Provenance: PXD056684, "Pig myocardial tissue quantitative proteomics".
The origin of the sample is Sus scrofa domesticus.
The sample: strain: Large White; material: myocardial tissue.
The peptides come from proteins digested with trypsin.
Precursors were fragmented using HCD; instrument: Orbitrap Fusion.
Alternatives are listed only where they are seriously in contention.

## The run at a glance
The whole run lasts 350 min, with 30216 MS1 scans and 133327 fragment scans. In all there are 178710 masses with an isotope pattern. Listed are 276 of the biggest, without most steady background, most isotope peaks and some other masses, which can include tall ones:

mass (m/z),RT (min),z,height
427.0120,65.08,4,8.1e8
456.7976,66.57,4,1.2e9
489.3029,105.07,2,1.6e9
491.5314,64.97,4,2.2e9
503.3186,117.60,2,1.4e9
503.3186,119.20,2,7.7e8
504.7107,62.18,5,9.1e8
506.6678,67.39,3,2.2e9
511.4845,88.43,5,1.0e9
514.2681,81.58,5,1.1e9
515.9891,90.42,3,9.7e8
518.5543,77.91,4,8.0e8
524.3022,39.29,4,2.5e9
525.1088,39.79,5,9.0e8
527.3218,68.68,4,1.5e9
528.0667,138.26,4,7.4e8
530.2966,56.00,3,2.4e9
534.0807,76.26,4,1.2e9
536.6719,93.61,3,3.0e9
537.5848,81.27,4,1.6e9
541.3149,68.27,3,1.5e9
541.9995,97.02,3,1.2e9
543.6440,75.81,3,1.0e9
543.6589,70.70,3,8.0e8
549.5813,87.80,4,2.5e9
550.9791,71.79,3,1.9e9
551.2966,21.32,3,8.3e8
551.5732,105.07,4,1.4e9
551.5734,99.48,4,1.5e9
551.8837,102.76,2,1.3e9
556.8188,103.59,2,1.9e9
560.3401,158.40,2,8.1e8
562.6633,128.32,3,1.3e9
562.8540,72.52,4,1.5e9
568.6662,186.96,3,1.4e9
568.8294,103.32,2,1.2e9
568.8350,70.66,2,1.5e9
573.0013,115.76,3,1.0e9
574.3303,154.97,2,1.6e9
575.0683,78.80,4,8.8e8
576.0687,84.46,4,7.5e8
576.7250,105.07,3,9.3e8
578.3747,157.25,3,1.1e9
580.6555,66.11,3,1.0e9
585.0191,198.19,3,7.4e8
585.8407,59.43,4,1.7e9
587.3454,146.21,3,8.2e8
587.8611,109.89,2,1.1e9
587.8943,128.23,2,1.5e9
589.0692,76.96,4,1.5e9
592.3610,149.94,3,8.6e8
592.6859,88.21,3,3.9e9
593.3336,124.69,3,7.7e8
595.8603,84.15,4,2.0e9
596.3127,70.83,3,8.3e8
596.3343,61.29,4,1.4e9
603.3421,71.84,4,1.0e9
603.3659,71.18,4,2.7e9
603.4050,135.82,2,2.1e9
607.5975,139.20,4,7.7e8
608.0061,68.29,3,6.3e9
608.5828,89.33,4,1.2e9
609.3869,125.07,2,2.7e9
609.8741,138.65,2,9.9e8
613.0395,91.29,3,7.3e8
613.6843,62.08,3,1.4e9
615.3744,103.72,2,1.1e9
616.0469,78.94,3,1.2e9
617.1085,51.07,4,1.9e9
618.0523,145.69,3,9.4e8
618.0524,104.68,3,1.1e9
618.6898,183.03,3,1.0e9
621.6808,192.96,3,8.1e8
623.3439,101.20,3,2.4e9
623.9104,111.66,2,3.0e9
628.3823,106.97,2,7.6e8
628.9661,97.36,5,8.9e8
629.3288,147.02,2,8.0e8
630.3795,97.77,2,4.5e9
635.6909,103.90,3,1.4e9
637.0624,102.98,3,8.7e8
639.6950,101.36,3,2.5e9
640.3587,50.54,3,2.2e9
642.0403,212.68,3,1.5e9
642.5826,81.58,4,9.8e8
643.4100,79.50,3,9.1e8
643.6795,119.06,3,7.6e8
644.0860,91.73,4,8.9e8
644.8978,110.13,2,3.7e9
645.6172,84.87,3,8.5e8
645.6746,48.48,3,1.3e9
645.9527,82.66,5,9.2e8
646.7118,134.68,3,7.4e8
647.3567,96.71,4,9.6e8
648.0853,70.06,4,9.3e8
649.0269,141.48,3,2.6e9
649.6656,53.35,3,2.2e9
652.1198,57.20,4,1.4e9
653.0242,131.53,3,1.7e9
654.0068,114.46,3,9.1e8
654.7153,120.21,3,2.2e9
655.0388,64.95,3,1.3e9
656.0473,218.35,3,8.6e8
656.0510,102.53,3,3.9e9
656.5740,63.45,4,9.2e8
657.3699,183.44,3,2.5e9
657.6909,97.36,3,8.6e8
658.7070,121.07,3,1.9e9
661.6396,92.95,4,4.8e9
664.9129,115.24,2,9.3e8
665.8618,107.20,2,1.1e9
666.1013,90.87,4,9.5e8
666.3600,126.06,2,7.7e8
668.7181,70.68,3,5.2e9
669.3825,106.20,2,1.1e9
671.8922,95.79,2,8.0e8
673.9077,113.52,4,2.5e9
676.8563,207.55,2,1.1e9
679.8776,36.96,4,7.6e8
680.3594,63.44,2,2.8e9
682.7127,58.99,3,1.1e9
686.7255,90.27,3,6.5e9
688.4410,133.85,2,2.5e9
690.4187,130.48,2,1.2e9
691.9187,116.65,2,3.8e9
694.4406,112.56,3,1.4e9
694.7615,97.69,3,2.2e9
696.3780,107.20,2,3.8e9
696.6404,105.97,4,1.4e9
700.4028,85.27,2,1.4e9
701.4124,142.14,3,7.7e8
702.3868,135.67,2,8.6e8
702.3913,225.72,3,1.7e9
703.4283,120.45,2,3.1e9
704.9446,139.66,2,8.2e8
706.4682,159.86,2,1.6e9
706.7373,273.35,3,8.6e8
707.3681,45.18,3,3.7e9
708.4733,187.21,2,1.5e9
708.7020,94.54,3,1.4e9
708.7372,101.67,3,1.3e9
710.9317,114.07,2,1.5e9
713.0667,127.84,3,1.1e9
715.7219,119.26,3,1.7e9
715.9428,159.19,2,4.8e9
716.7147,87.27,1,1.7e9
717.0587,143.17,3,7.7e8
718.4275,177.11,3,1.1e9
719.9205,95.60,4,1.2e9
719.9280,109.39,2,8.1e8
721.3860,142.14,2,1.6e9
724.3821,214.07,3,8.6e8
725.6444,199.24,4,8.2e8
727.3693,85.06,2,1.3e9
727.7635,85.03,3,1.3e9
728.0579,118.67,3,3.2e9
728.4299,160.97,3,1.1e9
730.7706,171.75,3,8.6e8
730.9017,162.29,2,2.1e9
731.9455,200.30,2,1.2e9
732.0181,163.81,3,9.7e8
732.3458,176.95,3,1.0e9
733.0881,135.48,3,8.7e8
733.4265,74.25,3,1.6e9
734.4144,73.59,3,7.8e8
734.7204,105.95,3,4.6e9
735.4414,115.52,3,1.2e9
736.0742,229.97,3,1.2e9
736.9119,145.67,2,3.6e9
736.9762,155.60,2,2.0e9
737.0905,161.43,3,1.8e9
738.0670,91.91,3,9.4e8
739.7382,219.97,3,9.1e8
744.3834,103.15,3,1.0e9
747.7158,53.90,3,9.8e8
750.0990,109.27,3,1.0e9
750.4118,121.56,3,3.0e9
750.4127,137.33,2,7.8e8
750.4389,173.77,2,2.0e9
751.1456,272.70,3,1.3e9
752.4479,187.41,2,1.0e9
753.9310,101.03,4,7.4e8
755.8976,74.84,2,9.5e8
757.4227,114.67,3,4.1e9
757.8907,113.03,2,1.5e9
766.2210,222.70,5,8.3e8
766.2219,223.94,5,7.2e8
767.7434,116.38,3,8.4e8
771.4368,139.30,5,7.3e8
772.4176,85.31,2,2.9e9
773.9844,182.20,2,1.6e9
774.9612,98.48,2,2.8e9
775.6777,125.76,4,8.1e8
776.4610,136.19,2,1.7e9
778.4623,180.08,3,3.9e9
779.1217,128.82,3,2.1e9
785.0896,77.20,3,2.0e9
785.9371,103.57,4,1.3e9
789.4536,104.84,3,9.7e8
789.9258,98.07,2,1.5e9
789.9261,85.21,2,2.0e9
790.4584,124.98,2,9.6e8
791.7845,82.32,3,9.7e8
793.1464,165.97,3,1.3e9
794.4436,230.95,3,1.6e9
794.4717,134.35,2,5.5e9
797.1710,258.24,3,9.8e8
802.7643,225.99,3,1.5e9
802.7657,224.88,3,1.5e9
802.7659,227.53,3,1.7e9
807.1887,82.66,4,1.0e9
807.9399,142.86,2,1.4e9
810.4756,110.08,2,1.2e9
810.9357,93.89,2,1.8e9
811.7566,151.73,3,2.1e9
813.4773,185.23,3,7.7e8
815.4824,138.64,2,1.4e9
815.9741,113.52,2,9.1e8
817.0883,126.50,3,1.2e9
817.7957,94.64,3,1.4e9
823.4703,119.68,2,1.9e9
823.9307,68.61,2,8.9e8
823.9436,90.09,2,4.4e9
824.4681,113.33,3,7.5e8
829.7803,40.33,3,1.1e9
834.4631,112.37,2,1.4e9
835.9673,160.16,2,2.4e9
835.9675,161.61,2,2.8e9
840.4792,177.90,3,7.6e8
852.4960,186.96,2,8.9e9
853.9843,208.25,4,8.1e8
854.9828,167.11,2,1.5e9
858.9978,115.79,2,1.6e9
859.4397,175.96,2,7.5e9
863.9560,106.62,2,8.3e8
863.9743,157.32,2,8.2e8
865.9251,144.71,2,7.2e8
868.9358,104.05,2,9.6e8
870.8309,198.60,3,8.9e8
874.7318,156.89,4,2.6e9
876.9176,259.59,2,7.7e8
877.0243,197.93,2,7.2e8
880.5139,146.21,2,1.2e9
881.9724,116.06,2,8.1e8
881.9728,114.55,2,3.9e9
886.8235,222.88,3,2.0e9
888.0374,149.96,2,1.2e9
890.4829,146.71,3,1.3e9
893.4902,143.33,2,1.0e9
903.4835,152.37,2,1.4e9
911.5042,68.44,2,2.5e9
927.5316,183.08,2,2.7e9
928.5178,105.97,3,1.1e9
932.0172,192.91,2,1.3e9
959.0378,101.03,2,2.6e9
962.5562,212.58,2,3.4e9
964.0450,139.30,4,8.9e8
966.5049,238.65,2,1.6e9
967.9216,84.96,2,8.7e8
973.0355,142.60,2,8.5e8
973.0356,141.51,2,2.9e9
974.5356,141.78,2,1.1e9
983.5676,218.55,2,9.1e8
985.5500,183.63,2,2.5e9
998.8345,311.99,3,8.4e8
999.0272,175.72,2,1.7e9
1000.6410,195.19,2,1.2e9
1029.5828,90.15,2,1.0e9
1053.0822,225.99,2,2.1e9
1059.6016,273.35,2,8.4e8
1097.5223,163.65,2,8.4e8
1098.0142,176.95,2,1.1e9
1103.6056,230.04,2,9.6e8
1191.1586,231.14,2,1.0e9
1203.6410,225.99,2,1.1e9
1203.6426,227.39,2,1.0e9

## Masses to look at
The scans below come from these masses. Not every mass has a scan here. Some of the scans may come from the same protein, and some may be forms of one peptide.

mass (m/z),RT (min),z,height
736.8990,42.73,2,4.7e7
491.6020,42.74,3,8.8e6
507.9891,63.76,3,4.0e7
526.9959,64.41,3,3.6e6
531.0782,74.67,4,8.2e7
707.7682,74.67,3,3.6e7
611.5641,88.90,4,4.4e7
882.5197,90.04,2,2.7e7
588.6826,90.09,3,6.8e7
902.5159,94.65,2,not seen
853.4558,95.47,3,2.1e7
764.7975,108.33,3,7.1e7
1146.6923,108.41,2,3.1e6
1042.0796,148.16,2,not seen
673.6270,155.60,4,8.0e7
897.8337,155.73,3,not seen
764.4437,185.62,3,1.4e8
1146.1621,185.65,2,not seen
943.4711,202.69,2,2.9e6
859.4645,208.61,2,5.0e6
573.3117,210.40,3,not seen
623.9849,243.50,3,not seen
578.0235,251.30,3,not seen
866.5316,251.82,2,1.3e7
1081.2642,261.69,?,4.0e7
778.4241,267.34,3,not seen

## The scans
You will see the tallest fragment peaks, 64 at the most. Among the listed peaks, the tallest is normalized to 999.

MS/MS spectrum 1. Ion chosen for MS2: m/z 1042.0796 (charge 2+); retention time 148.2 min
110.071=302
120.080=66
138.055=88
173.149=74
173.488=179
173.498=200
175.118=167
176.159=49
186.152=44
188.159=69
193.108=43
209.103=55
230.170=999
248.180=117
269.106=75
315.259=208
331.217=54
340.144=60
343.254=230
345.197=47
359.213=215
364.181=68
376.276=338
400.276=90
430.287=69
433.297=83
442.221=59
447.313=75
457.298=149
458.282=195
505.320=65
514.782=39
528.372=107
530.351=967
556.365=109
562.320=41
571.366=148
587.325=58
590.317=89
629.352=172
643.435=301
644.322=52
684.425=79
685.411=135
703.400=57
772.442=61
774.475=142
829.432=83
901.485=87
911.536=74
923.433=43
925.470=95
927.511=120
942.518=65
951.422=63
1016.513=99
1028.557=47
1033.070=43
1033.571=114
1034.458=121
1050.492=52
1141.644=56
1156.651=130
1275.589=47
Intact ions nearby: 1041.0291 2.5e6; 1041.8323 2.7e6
Fragment ions:
175.12 y1
629.35 y5
829.43 y7
942.52 y8
1156.65 y10
343.25 b1
400.28 b2
457.30 b3
556.37 b4
684.43 b5
927.51 b7
1028.56 b8
1141.64 b9
442.22 y3-NH3
315.26 a1
528.37 a4
1033.07 p-H2O^2
1033.57 p-NH3^2
110.07 imm(H)
120.08 imm(F)
230.17 intact tag
Proposed sequence: (+229.16)-IGGVQQDTILAEGLHFR (high)
Protein: Prohibitin (PHB2, A0A5G2QT83)
Likely co-fragmented peptide: (+229.16)-EVINSEDGSDC(+57.02)GGTDVEFAHMLPGK(+229.16), charge 3, m/z 1041.50; its peaks: y1 376.28, y2 433.30, b2 458.28, y3 530.35, b3 571.37, y4 643.44, b4 685.41, b5 772.44, y5 774.48, b6 901.49, y6 911.54, b7 1016.51, b10 1275.59

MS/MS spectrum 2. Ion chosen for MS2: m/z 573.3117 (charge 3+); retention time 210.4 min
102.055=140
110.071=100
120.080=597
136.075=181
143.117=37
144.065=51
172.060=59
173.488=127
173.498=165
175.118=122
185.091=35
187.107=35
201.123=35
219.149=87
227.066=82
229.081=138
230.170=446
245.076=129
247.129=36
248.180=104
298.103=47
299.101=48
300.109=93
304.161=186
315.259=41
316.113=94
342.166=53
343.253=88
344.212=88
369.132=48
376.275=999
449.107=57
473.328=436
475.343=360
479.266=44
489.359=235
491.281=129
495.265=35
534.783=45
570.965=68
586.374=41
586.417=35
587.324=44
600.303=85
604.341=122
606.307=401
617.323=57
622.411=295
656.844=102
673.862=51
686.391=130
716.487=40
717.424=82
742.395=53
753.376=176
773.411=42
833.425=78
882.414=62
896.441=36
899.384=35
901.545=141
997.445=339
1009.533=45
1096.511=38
Fragment ions:
376.28 y1
475.34 y2
622.41 y3
344.21 b1
491.28 b2
606.31 b3
753.38 b4
882.41 b5
997.45 b6
1096.51 b7
227.07 int(ED-H2O)
245.08 int(ED)
102.06 imm(E)
120.08 imm(F)
230.17 intact tag
Proposed sequence: (+229.16)-NFDFEDVFVK(+229.16) (high)
Protein: NADH dehydrogenase [ubiquinone] 1 alpha subcomplex subunit 9, mitochondrial (NDUFA9, A0A287AE88)

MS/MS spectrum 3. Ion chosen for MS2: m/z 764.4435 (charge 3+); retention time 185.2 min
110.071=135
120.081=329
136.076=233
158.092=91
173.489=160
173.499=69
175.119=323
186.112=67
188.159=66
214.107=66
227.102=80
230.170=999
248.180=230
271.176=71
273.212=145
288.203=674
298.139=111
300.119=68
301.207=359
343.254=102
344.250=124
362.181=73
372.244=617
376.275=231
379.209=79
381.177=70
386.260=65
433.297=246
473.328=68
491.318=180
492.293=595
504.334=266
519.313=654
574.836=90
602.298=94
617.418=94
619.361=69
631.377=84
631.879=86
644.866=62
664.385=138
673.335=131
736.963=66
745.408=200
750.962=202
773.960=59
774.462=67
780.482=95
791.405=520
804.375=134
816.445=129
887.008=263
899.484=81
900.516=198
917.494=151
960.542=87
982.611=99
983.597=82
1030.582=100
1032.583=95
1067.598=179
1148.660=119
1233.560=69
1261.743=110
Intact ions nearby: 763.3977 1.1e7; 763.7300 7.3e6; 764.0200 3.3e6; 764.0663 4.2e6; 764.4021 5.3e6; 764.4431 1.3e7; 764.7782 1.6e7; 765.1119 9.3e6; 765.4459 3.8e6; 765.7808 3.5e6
Fragment ions:
175.12 y1
379.21 y3
492.29 y4
791.41 y7
1148.66 y8
574.84 y8^2
1261.74 y9
631.38 y9^2
773.96 y12^2
887.01 y14^2
960.54 y15^2
301.21 b1
372.24 b2
519.31 b3
745.41 b5
816.45 b6
917.49 b7
1030.58 b8
750.96 b10^2
900.52 b13^2
158.09 y1-NH3
362.18 y3-NH3
899.48 b7-H2O
273.21 a1
344.25 a2
491.32 a3
227.10 int(PE)
298.14 int(PEA)
300.12 int(PSD)
120.08 imm(F)
230.17 intact tag
631.88 y9^2+i
774.46 y12^2+i
Proposed sequence: (+229.16)-AAFPEATIIK(+229.16)PSDIFGR (high)
Protein: NADH dehydrogenase [ubiquinone] 1 alpha subcomplex subunit 9, mitochondrial (NDUFA9, A0A287AE88)

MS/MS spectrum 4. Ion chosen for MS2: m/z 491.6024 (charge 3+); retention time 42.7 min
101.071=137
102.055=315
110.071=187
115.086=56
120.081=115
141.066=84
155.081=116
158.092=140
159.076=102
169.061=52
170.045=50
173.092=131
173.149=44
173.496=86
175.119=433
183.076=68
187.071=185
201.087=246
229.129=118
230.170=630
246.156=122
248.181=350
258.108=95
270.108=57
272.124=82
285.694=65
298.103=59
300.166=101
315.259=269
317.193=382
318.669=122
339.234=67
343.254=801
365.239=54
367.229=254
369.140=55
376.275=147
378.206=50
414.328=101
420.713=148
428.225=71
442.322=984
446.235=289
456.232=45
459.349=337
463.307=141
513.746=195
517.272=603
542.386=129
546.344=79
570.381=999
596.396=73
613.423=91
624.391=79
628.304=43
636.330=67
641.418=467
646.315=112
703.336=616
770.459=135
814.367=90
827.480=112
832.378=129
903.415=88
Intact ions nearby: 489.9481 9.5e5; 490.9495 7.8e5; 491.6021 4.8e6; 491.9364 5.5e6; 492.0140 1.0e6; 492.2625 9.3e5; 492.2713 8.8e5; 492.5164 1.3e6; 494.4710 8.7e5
Fragment ions:
175.12 y1
246.16 y2
317.19 y3
446.24 y4
517.27 y5
646.32 y6
703.34 y7
832.38 y8
903.42 y9
343.25 b1
442.32 b2
570.38 b3
641.42 b4
770.46 b5
827.48 b6
158.09 y1-NH3
229.13 y2-NH3
300.17 y3-NH3
428.23 y4-H2O
628.30 y6-H2O
814.37 y8-H2O
624.39 b4-NH3
315.26 a1
414.33 a2
542.39 a3
613.42 a4
159.08 int(EG-CO)
169.06 int(EG-H2O)
173.09 int(AE-CO)
183.08 int(AE-H2O)
187.07 int(EG)
201.09 int(AE)
258.11 int(AEG)
272.12 int(AEA)
101.07 imm(Q)
102.06 imm(E)
230.17 intact tag
Proposed sequence: (+229.16)-IVQAEGEAEAAR (high)
Protein: Prohibitin (PHB2, A0A5G2QT83)

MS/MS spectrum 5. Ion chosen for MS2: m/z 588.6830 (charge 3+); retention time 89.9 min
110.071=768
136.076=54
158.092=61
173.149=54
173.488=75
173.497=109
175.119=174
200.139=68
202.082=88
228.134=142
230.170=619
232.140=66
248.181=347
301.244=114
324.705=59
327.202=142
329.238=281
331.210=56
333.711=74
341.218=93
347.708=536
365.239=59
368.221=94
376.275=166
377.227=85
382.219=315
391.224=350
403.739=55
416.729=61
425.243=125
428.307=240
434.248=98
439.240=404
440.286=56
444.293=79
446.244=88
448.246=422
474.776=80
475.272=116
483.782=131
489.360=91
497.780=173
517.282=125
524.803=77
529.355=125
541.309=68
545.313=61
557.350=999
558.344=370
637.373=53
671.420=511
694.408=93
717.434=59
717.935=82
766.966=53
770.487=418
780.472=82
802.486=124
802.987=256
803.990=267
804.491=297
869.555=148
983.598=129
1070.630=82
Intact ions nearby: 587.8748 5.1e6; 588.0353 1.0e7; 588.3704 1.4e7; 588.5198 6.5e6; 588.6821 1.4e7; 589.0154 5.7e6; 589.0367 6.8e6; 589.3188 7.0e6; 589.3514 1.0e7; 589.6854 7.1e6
Fragment ions:
175.12 y1
232.14 y2
331.21 y3
444.29 y4
671.42 y6
770.49 y7
869.56 y8
983.60 y9
1070.63 y10
329.24 b1
428.31 b2
557.35 b3
694.41 b4
347.71 b4^2
391.22 b5^2
448.25 b6^2
497.78 b7^2
158.09 y1-NH3
541.31 y5-NH3
382.22 b5-H2O^2
439.24 b6-H2O^2
301.24 a1
529.36 a3
200.14 int(IN-CO)
202.08 int(SN)
228.13 int(IN)
327.20 int(VIN)
341.22 int(INL)
440.29 int(VINL)
110.07 imm(H)
230.17 intact tag
Proposed sequence: (+229.16)-VVEHSNVVINLVGR (high)
Protein: NADH dehydrogenase [ubiquinone] 1 alpha subcomplex subunit 9, mitochondrial (NDUFA9, A0A287AE88)

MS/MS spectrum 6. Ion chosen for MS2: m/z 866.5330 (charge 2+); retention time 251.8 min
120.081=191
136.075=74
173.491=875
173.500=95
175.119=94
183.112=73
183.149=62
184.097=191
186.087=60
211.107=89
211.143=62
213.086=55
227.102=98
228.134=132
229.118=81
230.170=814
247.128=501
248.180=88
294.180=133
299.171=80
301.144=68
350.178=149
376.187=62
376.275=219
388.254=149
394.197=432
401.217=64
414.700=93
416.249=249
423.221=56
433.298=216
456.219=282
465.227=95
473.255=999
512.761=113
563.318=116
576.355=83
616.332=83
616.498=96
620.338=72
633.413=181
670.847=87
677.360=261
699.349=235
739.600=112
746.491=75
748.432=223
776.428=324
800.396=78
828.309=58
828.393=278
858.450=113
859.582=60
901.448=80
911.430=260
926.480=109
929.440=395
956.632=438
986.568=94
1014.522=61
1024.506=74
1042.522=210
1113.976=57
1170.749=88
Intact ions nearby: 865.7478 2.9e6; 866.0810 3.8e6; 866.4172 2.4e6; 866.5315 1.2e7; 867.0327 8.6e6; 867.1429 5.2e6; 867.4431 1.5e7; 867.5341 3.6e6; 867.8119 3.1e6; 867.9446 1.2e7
Fragment ions:
376.28 y1
433.30 y2
633.41 y4
746.49 y5
859.58 y6
956.63 y7
416.25 b1
563.32 b2
620.34 b3
677.36 b4
776.43 b5
986.57 b7
388.25 a1
748.43 a5
120.08 imm(F)
230.17 intact tag
Proposed sequence: (+229.16)-WFGGVPLISLGK(+229.16) (high)
Protein: NADH dehydrogenase [ubiquinone] 1 alpha subcomplex subunit 9, mitochondrial (NDUFA9, A0A287AE88)

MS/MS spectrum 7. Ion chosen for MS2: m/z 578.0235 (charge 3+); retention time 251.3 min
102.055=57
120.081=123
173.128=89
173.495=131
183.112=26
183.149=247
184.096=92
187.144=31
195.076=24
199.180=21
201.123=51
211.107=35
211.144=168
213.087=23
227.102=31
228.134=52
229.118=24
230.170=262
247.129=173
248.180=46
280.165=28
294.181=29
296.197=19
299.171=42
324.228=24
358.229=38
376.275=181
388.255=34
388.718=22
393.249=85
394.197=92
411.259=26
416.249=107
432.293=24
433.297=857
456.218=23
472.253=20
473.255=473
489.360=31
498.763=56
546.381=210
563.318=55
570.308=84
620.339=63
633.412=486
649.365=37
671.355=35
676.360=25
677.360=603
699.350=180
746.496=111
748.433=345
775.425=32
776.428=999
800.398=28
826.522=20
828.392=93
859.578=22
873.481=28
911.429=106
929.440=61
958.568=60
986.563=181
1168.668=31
Same neutral mass as scan 6, in a different charge state. The peaks in common include scan 6's b4, b5, b7, y1, y2, y4, y5 and y6.
Fragment ions:
376.28 y1
433.30 y2
546.38 y3
633.41 y4
746.50 y5
859.58 y6
416.25 b1
563.32 b2
620.34 b3
677.36 b4
776.43 b5
873.48 b6
986.56 b7
1168.67 b9-H2O
388.26 a1
649.37 a4
748.43 a5
958.57 a7
173.13 int(IS-CO)
183.11 int(IS-H2O)
183.15 int(PL-CO)
201.12 int(IS)
211.14 int(PL)
324.23 int(PLI)
411.26 int(PLIS)
120.08 imm(F)
230.17 intact tag
Proposed sequence: (+229.16)-WFGGVPLISLGK(+229.16) (high)
Protein: NADH dehydrogenase [ubiquinone] 1 alpha subcomplex subunit 9, mitochondrial (NDUFA9, A0A287AE88)

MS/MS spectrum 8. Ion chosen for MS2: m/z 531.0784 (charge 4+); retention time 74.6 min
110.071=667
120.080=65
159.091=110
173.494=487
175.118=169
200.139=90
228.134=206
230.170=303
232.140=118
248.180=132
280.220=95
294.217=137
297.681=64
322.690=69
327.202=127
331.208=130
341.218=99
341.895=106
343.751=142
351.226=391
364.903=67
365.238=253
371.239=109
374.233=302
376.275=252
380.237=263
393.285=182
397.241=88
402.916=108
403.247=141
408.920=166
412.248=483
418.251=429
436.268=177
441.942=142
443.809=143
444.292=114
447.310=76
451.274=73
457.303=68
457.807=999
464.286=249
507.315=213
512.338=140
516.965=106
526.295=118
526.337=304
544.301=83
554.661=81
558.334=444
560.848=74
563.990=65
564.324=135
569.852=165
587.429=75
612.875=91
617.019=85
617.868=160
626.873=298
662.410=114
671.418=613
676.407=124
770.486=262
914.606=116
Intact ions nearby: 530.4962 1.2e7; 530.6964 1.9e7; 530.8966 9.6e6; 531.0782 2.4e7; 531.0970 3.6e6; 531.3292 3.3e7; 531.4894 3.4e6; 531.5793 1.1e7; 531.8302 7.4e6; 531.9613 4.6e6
Compared with scan 5, this peptide measures about 357.26 Da heavier. The peaks in common include that scan's y1, y2, y3, y4, y6 and y7. Shifted by that mass, divided by the ion's charge: scan 5's b3 to 914.61 (b4 here), b4^2 to 526.34 (b5^2 here), b5^2 to 569.85 (b6^2 here), b6^2 to 626.87 (b7^2 here), b7^2 to 676.41 (b8^2 here).
Fragment ions:
175.12 y1
232.14 y2
331.21 y3
444.29 y4
558.33 y5
671.42 y6
770.49 y7
587.43 b1
294.22 b1^2
343.75 b2^2
393.29 b3^2
914.61 b4
457.81 b4^2
526.34 b5^2
351.23 b5^3
569.85 b6^2
380.24 b6^3
626.87 b7^2
418.25 b7^3
676.41 b8^2
451.27 b8^3
560.85 b6-H2O^2
617.87 b7-H2O^2
200.14 int(IN-CO)
228.13 int(IN)
327.20 int(VIN)
341.22 int(INL)
110.07 imm(H)
230.17 intact tag
Proposed sequence: (+229.16)-K(+229.16)VVEHSNVVINLVGR (high)
Protein: NADH dehydrogenase [ubiquinone] 1 alpha subcomplex subunit 9, mitochondrial (NDUFA9, A0A287AE88)

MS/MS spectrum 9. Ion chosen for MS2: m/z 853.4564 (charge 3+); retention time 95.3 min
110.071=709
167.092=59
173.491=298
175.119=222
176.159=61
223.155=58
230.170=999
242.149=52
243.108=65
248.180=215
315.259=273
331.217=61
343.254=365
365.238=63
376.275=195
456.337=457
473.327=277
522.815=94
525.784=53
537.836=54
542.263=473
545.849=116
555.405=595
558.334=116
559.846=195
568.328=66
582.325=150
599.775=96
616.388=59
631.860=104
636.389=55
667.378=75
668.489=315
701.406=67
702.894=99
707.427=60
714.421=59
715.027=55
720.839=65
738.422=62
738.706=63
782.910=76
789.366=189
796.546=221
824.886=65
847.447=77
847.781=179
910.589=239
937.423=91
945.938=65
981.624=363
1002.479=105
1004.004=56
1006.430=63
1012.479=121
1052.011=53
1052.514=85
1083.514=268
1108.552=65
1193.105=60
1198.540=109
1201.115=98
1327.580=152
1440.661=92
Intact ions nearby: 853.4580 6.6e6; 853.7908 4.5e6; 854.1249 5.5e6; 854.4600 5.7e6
Fragment ions: nothing assigned
Proposed sequence: unassigned

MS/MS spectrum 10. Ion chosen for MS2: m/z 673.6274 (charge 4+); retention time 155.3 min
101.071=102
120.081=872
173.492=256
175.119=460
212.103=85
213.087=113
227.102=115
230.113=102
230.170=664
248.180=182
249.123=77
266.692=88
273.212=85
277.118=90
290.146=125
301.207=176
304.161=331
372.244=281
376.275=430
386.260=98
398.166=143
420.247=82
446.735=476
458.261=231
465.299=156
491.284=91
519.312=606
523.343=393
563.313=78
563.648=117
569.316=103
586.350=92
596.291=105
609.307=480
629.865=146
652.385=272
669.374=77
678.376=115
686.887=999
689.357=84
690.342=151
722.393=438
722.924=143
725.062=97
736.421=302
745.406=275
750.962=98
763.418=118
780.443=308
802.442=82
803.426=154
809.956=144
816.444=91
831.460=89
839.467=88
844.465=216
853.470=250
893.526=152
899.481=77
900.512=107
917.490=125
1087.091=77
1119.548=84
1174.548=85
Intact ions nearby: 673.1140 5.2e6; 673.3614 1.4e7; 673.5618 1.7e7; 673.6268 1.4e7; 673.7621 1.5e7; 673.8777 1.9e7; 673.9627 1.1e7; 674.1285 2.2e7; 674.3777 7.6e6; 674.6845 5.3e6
Compared with scan 3, this peptide measures about 400.17 Da heavier. Recurring here: scan 3's b2, b3, b5, b6, b7, b10^2, b13^2 and y1. Shifted by that mass, divided by the ion's charge: that scan's y9^2 to 831.46 (y12^2 here), y14^2 to 1087.09 (y17^2 here).
Fragment ions:
175.12 y1
290.15 y2
446.74 y7^2
596.29 y10^2
831.46 y12^2
1087.09 y17^2
725.06 y17^3
301.21 b1
372.24 b2
519.31 b3
745.41 b5
816.44 b6
917.49 b7
750.96 b10^2
900.51 b13^2
1174.55 y10-NH3
899.48 b7-H2O
273.21 a1
669.37 p-NH3^4
120.08 imm(F)
230.17 intact tag
Proposed sequence: (+229.16)-AAFPEATIIK(+229.16)PSDIFGREDR (high)
Protein: NADH dehydrogenase [ubiquinone] 1 alpha subcomplex subunit 9, mitochondrial (NDUFA9, A0A287AE88)

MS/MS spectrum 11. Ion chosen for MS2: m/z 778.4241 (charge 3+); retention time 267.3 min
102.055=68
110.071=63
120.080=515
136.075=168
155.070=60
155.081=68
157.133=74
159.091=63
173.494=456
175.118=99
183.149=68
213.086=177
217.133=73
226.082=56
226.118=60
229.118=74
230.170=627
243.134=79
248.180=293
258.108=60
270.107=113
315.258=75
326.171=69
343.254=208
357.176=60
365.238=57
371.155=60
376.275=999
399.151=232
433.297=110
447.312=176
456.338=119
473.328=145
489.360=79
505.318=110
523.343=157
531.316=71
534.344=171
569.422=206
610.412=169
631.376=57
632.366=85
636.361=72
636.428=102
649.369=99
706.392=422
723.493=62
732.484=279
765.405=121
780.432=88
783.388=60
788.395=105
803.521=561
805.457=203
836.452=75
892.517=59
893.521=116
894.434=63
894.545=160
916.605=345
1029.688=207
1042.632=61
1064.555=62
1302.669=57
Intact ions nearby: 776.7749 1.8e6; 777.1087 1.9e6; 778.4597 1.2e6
Fragment ions:
376.28 y1
636.36 y3
765.41 y4
894.43 y5
343.25 b1
610.41 b4
723.49 b5
894.55 b7
315.26 a1
102.06 imm(E)
120.08 imm(F)
230.17 intact tag
Proposed sequence: (+229.16)-LPGLLGNFPGPFEEEMK(+229.16) (high)
Protein: Acid ceramidase (A0A8D2C959)

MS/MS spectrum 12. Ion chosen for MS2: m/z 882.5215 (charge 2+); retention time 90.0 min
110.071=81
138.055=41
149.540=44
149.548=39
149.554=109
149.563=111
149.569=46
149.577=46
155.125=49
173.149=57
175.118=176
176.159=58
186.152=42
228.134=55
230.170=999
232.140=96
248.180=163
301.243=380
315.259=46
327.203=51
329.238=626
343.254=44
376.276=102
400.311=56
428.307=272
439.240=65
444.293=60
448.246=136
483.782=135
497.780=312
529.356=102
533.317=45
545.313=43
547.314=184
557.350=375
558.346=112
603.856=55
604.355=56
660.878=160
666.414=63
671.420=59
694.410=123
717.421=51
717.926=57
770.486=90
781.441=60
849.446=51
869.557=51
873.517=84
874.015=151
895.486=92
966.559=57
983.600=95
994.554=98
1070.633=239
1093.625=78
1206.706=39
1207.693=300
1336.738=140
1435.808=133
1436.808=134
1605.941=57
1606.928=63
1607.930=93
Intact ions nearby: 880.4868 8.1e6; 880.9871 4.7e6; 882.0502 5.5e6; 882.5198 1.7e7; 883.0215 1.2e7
The same neutral mass as scan 5, in a different charge state and at about the same time. Shared peaks include that scan's y1, y2, y4, y6, y7, y8, y9 and y10.
Fragment ions:
175.12 y1
232.14 y2
444.29 y4
671.42 y6
770.49 y7
869.56 y8
983.60 y9
1070.63 y10
1207.69 y11
604.36 y11^2
1336.74 y12
1435.81 y13
329.24 b1
428.31 b2
557.35 b3
694.41 b4
781.44 b5
895.49 b6
994.55 b7
497.78 b7^2
1093.63 b8
547.31 b8^2
1206.71 b9
603.86 b9^2
660.88 b10^2
717.42 b11^2
301.24 a1
400.31 a2
529.36 a3
666.41 a4
966.56 a7
873.52 p-H2O^2
874.02 p-NH3^2
228.13 int(IN)
327.20 int(VIN)
110.07 imm(H)
230.17 intact tag
717.93 b11^2+i
1436.81 y13+i
Proposed sequence: (+229.16)-VVEHSNVVINLVGR (high)
Protein: NADH dehydrogenase [ubiquinone] 1 alpha subcomplex subunit 9, mitochondrial (NDUFA9, A0A287AE88)

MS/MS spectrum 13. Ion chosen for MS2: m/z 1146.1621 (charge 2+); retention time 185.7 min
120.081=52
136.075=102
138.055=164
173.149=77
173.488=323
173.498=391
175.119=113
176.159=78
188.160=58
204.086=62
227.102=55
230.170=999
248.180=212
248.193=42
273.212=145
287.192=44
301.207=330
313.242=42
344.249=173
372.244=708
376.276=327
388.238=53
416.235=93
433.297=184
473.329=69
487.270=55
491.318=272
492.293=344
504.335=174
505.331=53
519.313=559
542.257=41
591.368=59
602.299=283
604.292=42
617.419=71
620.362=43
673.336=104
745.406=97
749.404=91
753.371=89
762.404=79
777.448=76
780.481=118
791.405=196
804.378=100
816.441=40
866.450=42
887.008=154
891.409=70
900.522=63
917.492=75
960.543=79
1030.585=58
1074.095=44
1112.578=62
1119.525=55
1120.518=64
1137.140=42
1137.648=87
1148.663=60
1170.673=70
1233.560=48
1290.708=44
The same neutral mass as scan 3, in a different charge state and at about the same time. The peaks in common include that scan's b8, b13^2, y1, y4, y7, y8, y14^2 and y15^2.
Fragment ions:
175.12 y1
492.29 y4
791.41 y7
1148.66 y8
887.01 y14^2
960.54 y15^2
301.21 b1
372.24 b2
519.31 b3
745.41 b5
816.44 b6
917.49 b7
1030.59 b8
900.52 b13^2
273.21 a1
344.25 a2
491.32 a3
1137.65 p-NH3^2
227.10 int(PE)
120.08 imm(F)
230.17 intact tag
Proposed sequence: (+229.16)-AAFPEATIIK(+229.16)PSDIFGR (high)
Protein: NADH dehydrogenase [ubiquinone] 1 alpha subcomplex subunit 9, mitochondrial (NDUFA9, A0A287AE88)

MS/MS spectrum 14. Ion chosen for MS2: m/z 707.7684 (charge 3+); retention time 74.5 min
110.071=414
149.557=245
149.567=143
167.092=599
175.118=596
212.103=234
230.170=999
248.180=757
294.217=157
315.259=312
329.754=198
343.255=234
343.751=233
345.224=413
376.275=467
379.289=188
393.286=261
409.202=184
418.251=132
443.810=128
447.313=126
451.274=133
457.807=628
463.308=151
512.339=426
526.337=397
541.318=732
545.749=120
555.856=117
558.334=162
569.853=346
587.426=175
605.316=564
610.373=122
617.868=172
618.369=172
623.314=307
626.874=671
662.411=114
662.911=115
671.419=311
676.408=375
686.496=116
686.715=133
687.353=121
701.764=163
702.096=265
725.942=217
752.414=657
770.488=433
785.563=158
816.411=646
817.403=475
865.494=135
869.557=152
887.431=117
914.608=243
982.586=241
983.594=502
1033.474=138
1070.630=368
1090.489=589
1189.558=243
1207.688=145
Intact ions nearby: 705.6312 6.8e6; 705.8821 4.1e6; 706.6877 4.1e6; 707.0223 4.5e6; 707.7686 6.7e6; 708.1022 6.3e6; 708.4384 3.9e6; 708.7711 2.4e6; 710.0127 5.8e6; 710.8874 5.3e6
Same neutral mass as scan 8, in a different charge state and at about the same time. Recurring here: that scan's b5^2, b6^2, b7^2, b8^2, y1, y5, y6 and y7.
Fragment ions:
175.12 y1
558.33 y5
671.42 y6
770.49 y7
869.56 y8
983.59 y9
1070.63 y10
1207.69 y11
587.43 b1
294.22 b1^2
686.50 b2
343.75 b2^2
785.56 b3
393.29 b3^2
914.61 b4
457.81 b4^2
526.34 b5^2
569.85 b6^2
626.87 b7^2
676.41 b8^2
725.94 b9^2
617.87 b7-H2O^2
701.76 p-H2O^3
702.10 p-NH3^3
110.07 imm(H)
230.17 intact tag
618.37 b7-H2O^2+i
Proposed sequence: (+229.16)-K(+229.16)VVEHSNVVINLVGR (high)
Protein: NADH dehydrogenase [ubiquinone] 1 alpha subcomplex subunit 9, mitochondrial (NDUFA9, A0A287AE88)

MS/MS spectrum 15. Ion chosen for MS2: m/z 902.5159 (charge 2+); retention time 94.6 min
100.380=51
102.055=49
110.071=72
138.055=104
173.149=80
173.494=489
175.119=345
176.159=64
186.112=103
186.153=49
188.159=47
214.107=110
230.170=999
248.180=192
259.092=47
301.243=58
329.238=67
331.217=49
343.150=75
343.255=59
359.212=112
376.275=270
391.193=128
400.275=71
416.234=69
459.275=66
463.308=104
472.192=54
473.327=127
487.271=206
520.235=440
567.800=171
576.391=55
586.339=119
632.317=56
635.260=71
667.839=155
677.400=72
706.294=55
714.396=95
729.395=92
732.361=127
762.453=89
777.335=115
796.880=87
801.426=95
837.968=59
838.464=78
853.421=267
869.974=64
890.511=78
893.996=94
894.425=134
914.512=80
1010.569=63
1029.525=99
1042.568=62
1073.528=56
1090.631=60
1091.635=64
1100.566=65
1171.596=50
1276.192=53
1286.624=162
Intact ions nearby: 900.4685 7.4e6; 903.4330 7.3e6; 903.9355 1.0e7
Fragment ions:
376.28 y1
473.33 y2
890.51 y7
1090.63 y9
459.28 b3
714.40 b6
801.43 b7
914.51 b8
894.00 p-NH3^2
230.17 intact tag
1091.64 y9+i
Proposed sequence: (+229.16)-ASAGTPSLSSGVSPK(+229.16) (medium)
Protein: Histone-lysine N-methyltransferase, H3 lysine-79 specific (A0A8D1V3S8), if the peptide is right

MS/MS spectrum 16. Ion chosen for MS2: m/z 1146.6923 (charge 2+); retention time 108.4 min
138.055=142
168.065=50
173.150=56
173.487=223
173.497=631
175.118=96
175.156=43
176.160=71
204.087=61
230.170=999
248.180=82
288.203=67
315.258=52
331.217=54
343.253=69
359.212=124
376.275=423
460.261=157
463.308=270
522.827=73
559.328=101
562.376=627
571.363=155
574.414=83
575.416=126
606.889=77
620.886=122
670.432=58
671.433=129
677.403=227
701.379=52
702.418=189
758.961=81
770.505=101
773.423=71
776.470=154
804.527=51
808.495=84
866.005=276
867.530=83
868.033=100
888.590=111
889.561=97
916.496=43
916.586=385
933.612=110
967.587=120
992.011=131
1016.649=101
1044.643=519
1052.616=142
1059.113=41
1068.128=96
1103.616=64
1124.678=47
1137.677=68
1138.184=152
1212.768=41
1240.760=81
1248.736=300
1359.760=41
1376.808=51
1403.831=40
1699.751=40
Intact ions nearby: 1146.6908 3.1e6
Fragment ions:
376.28 y1
463.31 y2
562.38 y3
677.40 y4
776.47 y5
889.56 y6
1052.62 y7
1248.74 y9
1376.81 y10
867.53 y11^2
967.59 y13^2
359.21 b1
460.26 b2
559.33 b3
916.59 b4
1044.64 b5
1240.76 b7
620.89 b7^2
1403.83 b8
702.42 b8^2
758.96 b9^2
808.50 b10^2
866.01 b11^2
1359.76 y10-NH3
1124.68 b6-NH3
331.22 a1
888.59 a4
1016.65 a5
1212.77 a7
1137.68 p-H2O^2
1138.18 p-NH3^2
230.17 intact tag
868.03 y11^2+i
Proposed sequence: (+229.16)-ETVK(+229.16)QPVYIVDVSK(+229.16) (high)
Protein: NADH dehydrogenase [ubiquinone] 1 alpha subcomplex subunit 9, mitochondrial (NDUFA9, A0A287AE88)

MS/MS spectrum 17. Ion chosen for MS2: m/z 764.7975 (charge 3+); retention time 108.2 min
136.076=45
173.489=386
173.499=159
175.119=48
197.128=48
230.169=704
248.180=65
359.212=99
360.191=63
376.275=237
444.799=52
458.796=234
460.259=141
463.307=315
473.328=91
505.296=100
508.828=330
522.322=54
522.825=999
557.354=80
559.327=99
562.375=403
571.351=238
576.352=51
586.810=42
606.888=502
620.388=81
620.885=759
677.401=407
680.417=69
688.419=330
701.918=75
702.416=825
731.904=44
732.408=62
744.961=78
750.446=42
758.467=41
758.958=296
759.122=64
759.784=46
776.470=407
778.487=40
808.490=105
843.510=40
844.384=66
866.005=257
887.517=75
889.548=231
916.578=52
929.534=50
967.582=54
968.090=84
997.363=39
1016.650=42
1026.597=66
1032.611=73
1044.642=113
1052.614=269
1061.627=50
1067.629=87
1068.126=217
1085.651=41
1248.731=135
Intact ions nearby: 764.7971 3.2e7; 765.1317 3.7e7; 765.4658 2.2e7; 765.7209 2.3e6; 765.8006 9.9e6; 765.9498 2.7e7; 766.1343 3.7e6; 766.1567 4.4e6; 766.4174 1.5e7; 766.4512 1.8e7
The same neutral mass as scan 16, in a different charge state and at about the same time. The peaks in common include scan 16's y2, y3, y4, y5, y6, y7, y9 and y13^2.
Fragment ions:
376.28 y1
463.31 y2
562.38 y3
677.40 y4
776.47 y5
889.55 y6
1052.61 y7
1248.73 y9
967.58 y13^2
359.21 b1
460.26 b2
559.33 b3
916.58 b4
458.80 b4^2
1044.64 b5
522.83 b5^2
571.35 b6^2
620.89 b7^2
702.42 b8^2
758.96 b9^2
808.49 b10^2
866.01 b11^2
750.45 b9-NH3^2
1016.65 a5
759.12 p-NH3^3
197.13 int(PV)
360.19 int(PVY)
136.08 imm(Y)
230.17 intact tag
968.09 y13^2+i
Proposed sequence: (+229.16)-ETVK(+229.16)QPVYIVDVSK(+229.16) (high)
Protein: NADH dehydrogenase [ubiquinone] 1 alpha subcomplex subunit 9, mitochondrial (NDUFA9, A0A287AE88)

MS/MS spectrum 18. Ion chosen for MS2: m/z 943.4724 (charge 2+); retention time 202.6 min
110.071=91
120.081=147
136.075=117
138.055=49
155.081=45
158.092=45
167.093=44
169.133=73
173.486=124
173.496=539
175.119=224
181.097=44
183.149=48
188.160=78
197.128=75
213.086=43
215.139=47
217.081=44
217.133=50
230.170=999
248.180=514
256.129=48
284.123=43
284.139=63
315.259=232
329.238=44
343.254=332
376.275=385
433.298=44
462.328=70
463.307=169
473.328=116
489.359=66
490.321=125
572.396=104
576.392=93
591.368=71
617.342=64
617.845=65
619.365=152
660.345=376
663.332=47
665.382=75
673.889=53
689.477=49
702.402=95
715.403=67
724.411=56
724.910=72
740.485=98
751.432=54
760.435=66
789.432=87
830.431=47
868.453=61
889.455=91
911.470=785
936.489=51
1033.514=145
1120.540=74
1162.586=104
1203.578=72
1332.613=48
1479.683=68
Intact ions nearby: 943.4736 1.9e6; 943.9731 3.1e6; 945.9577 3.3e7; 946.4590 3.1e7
Fragment ions:
175.12 y1
660.35 y5
1033.51 y8
1120.54 y9
343.25 b1
490.32 b2
619.37 b3
158.09 y1-NH3
1203.58 y10-CH4SO
1332.61 y11-CH4SO
1479.68 y12-CH4SO
702.40 b4-CH4SO
789.43 b5-CH4SO
315.26 a1
462.33 a2
591.37 a3
911.47 p-CH4SO^2
120.08 imm(F)
230.17 intact tag
Proposed sequence: (+229.16)-LFEM(+15.99)SPFEPWTTR (high)
Protein: a variant or close relative of NADH dehydrogenase [ubiquinone] 1 alpha subcomplex subunit 9, mitochondrial (NDUFA9, A0A287AE88)

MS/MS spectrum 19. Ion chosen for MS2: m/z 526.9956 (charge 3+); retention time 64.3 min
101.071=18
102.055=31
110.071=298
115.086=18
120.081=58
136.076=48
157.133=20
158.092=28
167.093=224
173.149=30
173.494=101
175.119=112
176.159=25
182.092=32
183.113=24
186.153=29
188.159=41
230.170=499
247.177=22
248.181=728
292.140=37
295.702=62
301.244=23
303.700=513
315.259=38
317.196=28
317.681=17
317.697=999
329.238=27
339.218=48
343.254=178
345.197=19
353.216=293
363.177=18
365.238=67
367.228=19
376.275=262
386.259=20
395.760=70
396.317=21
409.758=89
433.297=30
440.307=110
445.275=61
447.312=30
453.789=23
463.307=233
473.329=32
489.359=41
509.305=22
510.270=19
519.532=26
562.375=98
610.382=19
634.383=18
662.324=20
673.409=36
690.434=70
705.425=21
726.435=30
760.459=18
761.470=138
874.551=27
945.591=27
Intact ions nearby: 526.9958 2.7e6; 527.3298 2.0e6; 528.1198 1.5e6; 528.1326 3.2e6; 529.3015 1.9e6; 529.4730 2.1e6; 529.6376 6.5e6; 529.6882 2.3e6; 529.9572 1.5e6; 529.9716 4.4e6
Fragment ions:
376.28 y1
463.31 y2
562.38 y3
690.43 y4
761.47 y5
874.55 y6
945.59 y7
343.25 b1
440.31 b2
634.38 b3
317.70 b3^2
705.43 b4
353.22 b4^2
409.76 b5^2
445.28 b6^2
509.31 b7^2
673.41 y4-NH3
315.26 a1
292.14 int(PH(+57.02))
363.18 int(PH(+57.02)A)
101.07 imm(Q)
110.07 imm(H)
230.17 intact tag
Proposed sequence: (+229.16)-IPH(+57.02)AIAQVSK(+229.16) (fairly high)
Protein: NADH dehydrogenase [ubiquinone] 1 alpha subcomplex subunit 9, mitochondrial (NDUFA9, A0A287AE88)

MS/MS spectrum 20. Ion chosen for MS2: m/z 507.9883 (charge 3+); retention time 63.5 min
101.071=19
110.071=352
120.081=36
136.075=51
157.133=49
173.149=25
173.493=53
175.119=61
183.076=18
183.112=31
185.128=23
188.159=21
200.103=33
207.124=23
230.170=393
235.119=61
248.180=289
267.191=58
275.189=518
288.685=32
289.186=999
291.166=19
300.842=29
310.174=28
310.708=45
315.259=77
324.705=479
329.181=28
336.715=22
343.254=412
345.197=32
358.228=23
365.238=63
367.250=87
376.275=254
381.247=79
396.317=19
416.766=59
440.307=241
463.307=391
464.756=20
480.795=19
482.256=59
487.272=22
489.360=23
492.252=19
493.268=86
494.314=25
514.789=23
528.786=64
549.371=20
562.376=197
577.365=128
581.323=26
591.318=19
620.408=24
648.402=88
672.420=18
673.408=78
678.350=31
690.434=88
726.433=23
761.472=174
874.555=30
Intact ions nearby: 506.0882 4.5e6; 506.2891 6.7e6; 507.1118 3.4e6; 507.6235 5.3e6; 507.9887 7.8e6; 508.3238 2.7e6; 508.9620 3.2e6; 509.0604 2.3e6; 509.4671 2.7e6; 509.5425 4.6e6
Compared with scan 19, the neutral mass is about 57.02 Da lighter. Shared peaks include scan 19's b1, b2, y1, y2, y3, y4, y5 and y6. Moved by the same mass, divided by the ion's charge: scan 19's b3 to 577.37, b3^2 to 289.19, b4 to 648.40, b4^2 to 324.71, b5^2 to 381.25.
Fragment ions:
376.28 y1
463.31 y2
562.38 y3
690.43 y4
761.47 y5
874.56 y6
343.25 b1
440.31 b2
577.37 b3
289.19 b3^2
648.40 b4
324.71 b4^2
381.25 b5^2
416.77 b6^2
480.80 b7^2
672.42 y4-H2O
673.41 y4-NH3
336.72 y4-H2O^2
315.26 a1
549.37 a3
620.41 a4
157.13 int(AI-CO)
185.13 int(AI)
200.10 int(AQ)
207.12 int(PH-CO)
235.12 int(PH)
101.07 imm(Q)
110.07 imm(H)
230.17 intact tag
Proposed sequence: (+229.16)-IPHAIAQVSK(+229.16) (high)
Protein: NADH dehydrogenase [ubiquinone] 1 alpha subcomplex subunit 9, mitochondrial (NDUFA9, A0A287AE88)

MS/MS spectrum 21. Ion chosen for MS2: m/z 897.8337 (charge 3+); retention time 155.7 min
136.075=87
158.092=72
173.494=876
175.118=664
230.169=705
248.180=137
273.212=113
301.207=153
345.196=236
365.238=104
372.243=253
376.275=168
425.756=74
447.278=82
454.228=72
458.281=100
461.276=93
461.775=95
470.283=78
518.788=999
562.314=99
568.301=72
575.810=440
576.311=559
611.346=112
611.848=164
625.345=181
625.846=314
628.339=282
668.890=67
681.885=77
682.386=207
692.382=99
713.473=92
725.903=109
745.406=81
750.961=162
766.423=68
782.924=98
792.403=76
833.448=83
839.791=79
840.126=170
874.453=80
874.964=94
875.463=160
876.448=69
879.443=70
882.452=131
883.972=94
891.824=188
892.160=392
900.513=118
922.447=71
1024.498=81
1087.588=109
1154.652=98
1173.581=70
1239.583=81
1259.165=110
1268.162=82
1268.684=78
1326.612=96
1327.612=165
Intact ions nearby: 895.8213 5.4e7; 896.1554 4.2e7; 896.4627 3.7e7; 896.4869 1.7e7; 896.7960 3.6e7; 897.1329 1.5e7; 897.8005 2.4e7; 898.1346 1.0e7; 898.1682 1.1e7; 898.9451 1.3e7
The same neutral mass as scan 10, at another charge and at about the same time. The peaks in common include scan 10's b1, b2, b5, b10^2, b13^2 and y1.
Fragment ions:
175.12 y1
301.21 b1
372.24 b2
745.41 b5
750.96 b10^2
900.51 b13^2
158.09 y1-NH3
874.45 y7-H2O
273.21 a1
891.82 p-H2O^3
892.16 p-NH3^3
230.17 intact tag
Proposed sequence: (+229.16)-AAFPEATIIK(+229.16)PSDIFGREDR (fairly high)
Protein: NADH dehydrogenase [ubiquinone] 1 alpha subcomplex subunit 9, mitochondrial (NDUFA9, A0A287AE88)

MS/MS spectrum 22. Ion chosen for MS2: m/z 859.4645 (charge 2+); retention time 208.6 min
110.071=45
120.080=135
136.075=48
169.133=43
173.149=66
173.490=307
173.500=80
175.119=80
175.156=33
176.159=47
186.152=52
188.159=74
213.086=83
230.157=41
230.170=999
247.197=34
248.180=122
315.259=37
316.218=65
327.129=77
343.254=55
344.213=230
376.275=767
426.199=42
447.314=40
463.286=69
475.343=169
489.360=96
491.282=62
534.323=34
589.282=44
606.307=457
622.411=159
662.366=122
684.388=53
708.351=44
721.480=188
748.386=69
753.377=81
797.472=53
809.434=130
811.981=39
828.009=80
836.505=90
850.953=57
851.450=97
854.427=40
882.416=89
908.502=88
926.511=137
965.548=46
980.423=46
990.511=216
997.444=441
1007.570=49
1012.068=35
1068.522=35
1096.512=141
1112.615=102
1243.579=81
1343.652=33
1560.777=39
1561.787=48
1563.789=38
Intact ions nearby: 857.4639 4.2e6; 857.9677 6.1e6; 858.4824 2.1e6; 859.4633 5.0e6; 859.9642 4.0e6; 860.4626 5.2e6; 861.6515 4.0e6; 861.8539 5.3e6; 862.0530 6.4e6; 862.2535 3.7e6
Same neutral mass as scan 2, in a different charge state, but 2 min earlier. Shared peaks include scan 2's b3, b4, b5, b6, b7, y1, y2 and y3.
Fragment ions:
376.28 y1
475.34 y2
622.41 y3
721.48 y4
836.51 y5
965.55 y6
1112.62 y7
344.21 b1
491.28 b2
606.31 b3
753.38 b4
882.42 b5
997.44 b6
1096.51 b7
1243.58 b8
589.28 b3-NH3
980.42 b6-NH3
316.22 a1
463.29 a2
854.43 a5
1068.52 a7
850.95 p-NH3^2
120.08 imm(F)
230.17 intact tag
851.45 p-NH3^2+i
Proposed sequence: (+229.16)-NFDFEDVFVK(+229.16) (high)
Protein: NADH dehydrogenase [ubiquinone] 1 alpha subcomplex subunit 9, mitochondrial (NDUFA9, A0A287AE88)
Likely co-fragmented peptide: (+229.16)-GM(+15.99)SLNLEPDNVGVVVFGNDK(+229.16), charge 3, m/z 860.13; its peaks: y4 662.37, b5 748.39, y5 809.43, y6 908.50, b7 990.51, y7 1007.57

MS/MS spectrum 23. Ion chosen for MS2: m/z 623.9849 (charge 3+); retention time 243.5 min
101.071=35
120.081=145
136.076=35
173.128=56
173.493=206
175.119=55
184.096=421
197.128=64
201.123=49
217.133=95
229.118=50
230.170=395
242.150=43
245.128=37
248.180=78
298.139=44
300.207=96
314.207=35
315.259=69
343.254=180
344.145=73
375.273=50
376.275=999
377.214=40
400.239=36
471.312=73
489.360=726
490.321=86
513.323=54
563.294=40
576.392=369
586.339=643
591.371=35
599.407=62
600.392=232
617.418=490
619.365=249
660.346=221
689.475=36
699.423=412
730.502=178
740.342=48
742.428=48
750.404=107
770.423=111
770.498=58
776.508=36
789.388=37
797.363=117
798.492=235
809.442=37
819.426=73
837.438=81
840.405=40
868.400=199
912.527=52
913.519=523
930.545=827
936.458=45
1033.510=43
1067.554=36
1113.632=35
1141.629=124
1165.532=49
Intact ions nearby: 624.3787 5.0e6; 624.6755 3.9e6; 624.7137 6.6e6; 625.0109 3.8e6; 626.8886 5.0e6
Against scan 18, the neutral mass is about 16.00 Da lighter. Shared peaks include that scan's b1, b2, b3, y1, y5 and y8.
Fragment ions:
175.12 y1
377.21 y3
563.29 y4
660.35 y5
789.39 y6
936.46 y7
1033.51 y8
343.25 b1
490.32 b2
619.37 b3
750.40 b4
837.44 b5
819.43 b5-H2O
315.26 a1
591.37 a3
809.44 a5
120.08 imm(F)
230.17 intact tag
Proposed sequence: (+229.16)-LFEMSPFEPWTTR (fairly high)
Protein: a variant or close relative of NADH dehydrogenase [ubiquinone] 1 alpha subcomplex subunit 9, mitochondrial (NDUFA9, A0A287AE88)

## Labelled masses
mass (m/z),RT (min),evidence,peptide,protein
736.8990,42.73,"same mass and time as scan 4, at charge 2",(+229.16)-IVQAEGEAEAAR,PHB2
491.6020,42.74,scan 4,(+229.16)-IVQAEGEAEAAR,PHB2
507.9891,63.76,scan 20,(+229.16)-IPHAIAQVSK(+229.16),NDUFA9
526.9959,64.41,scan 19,(+229.16)-IPH(+57.02)AIAQVSK(+229.16),NDUFA9
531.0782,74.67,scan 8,(+229.16)-K(+229.16)VVEHSNVVINLVGR,NDUFA9
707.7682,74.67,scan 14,(+229.16)-K(+229.16)VVEHSNVVINLVGR,NDUFA9
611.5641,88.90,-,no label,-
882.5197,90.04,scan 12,(+229.16)-VVEHSNVVINLVGR,NDUFA9
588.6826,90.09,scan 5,(+229.16)-VVEHSNVVINLVGR,NDUFA9
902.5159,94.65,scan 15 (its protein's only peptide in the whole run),(+229.16)-ASAGTPSLSSGVSPK(+229.16) (uncertain),"Histone-lysine N-methyltransferase, H3 lysine-79 specific (A0A8D1V3S8), if the peptide is right (rests on one peptide)"
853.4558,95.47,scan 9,no label,-
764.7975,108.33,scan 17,(+229.16)-ETVK(+229.16)QPVYIVDVSK(+229.16),NDUFA9
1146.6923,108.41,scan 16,(+229.16)-ETVK(+229.16)QPVYIVDVSK(+229.16),NDUFA9
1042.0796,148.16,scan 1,(+229.16)-IGGVQQDTILAEGLHFR,PHB2
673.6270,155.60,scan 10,(+229.16)-AAFPEATIIK(+229.16)PSDIFGREDR,NDUFA9
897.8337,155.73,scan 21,(+229.16)-AAFPEATIIK(+229.16)PSDIFGREDR,NDUFA9
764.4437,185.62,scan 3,(+229.16)-AAFPEATIIK(+229.16)PSDIFGR,NDUFA9
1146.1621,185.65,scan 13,(+229.16)-AAFPEATIIK(+229.16)PSDIFGR,NDUFA9
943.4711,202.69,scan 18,(+229.16)-LFEM(+15.99)SPFEPWTTR,a variant or close relative of NDUFA9
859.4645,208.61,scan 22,(+229.16)-NFDFEDVFVK(+229.16),NDUFA9
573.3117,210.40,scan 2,(+229.16)-NFDFEDVFVK(+229.16),NDUFA9
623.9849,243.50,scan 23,(+229.16)-LFEMSPFEPWTTR,a variant or close relative of NDUFA9
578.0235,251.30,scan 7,(+229.16)-WFGGVPLISLGK(+229.16),NDUFA9
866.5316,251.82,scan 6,(+229.16)-WFGGVPLISLGK(+229.16),NDUFA9
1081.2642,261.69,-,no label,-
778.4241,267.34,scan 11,(+229.16)-LPGLLGNFPGPFEEEMK(+229.16),Acid ceramidase (A0A8D2C959)

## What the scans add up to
- Scans 1 and 4: 2 peptides of Prohibitin (PHB2, A0A5G2QT83). These scans cover residues 55-71 and 225-236 of its 299 residues.
- Scans 2, 3, 5, 6, 7, 8, 10, 12, 13, 14, 16, 17, 18, 19, 20, 21, 22 and 23: 9 peptides of NADH dehydrogenase [ubiquinone] 1 alpha subcomplex subunit 9, mitochondrial (NDUFA9, A0A287AE88) or of its close relatives.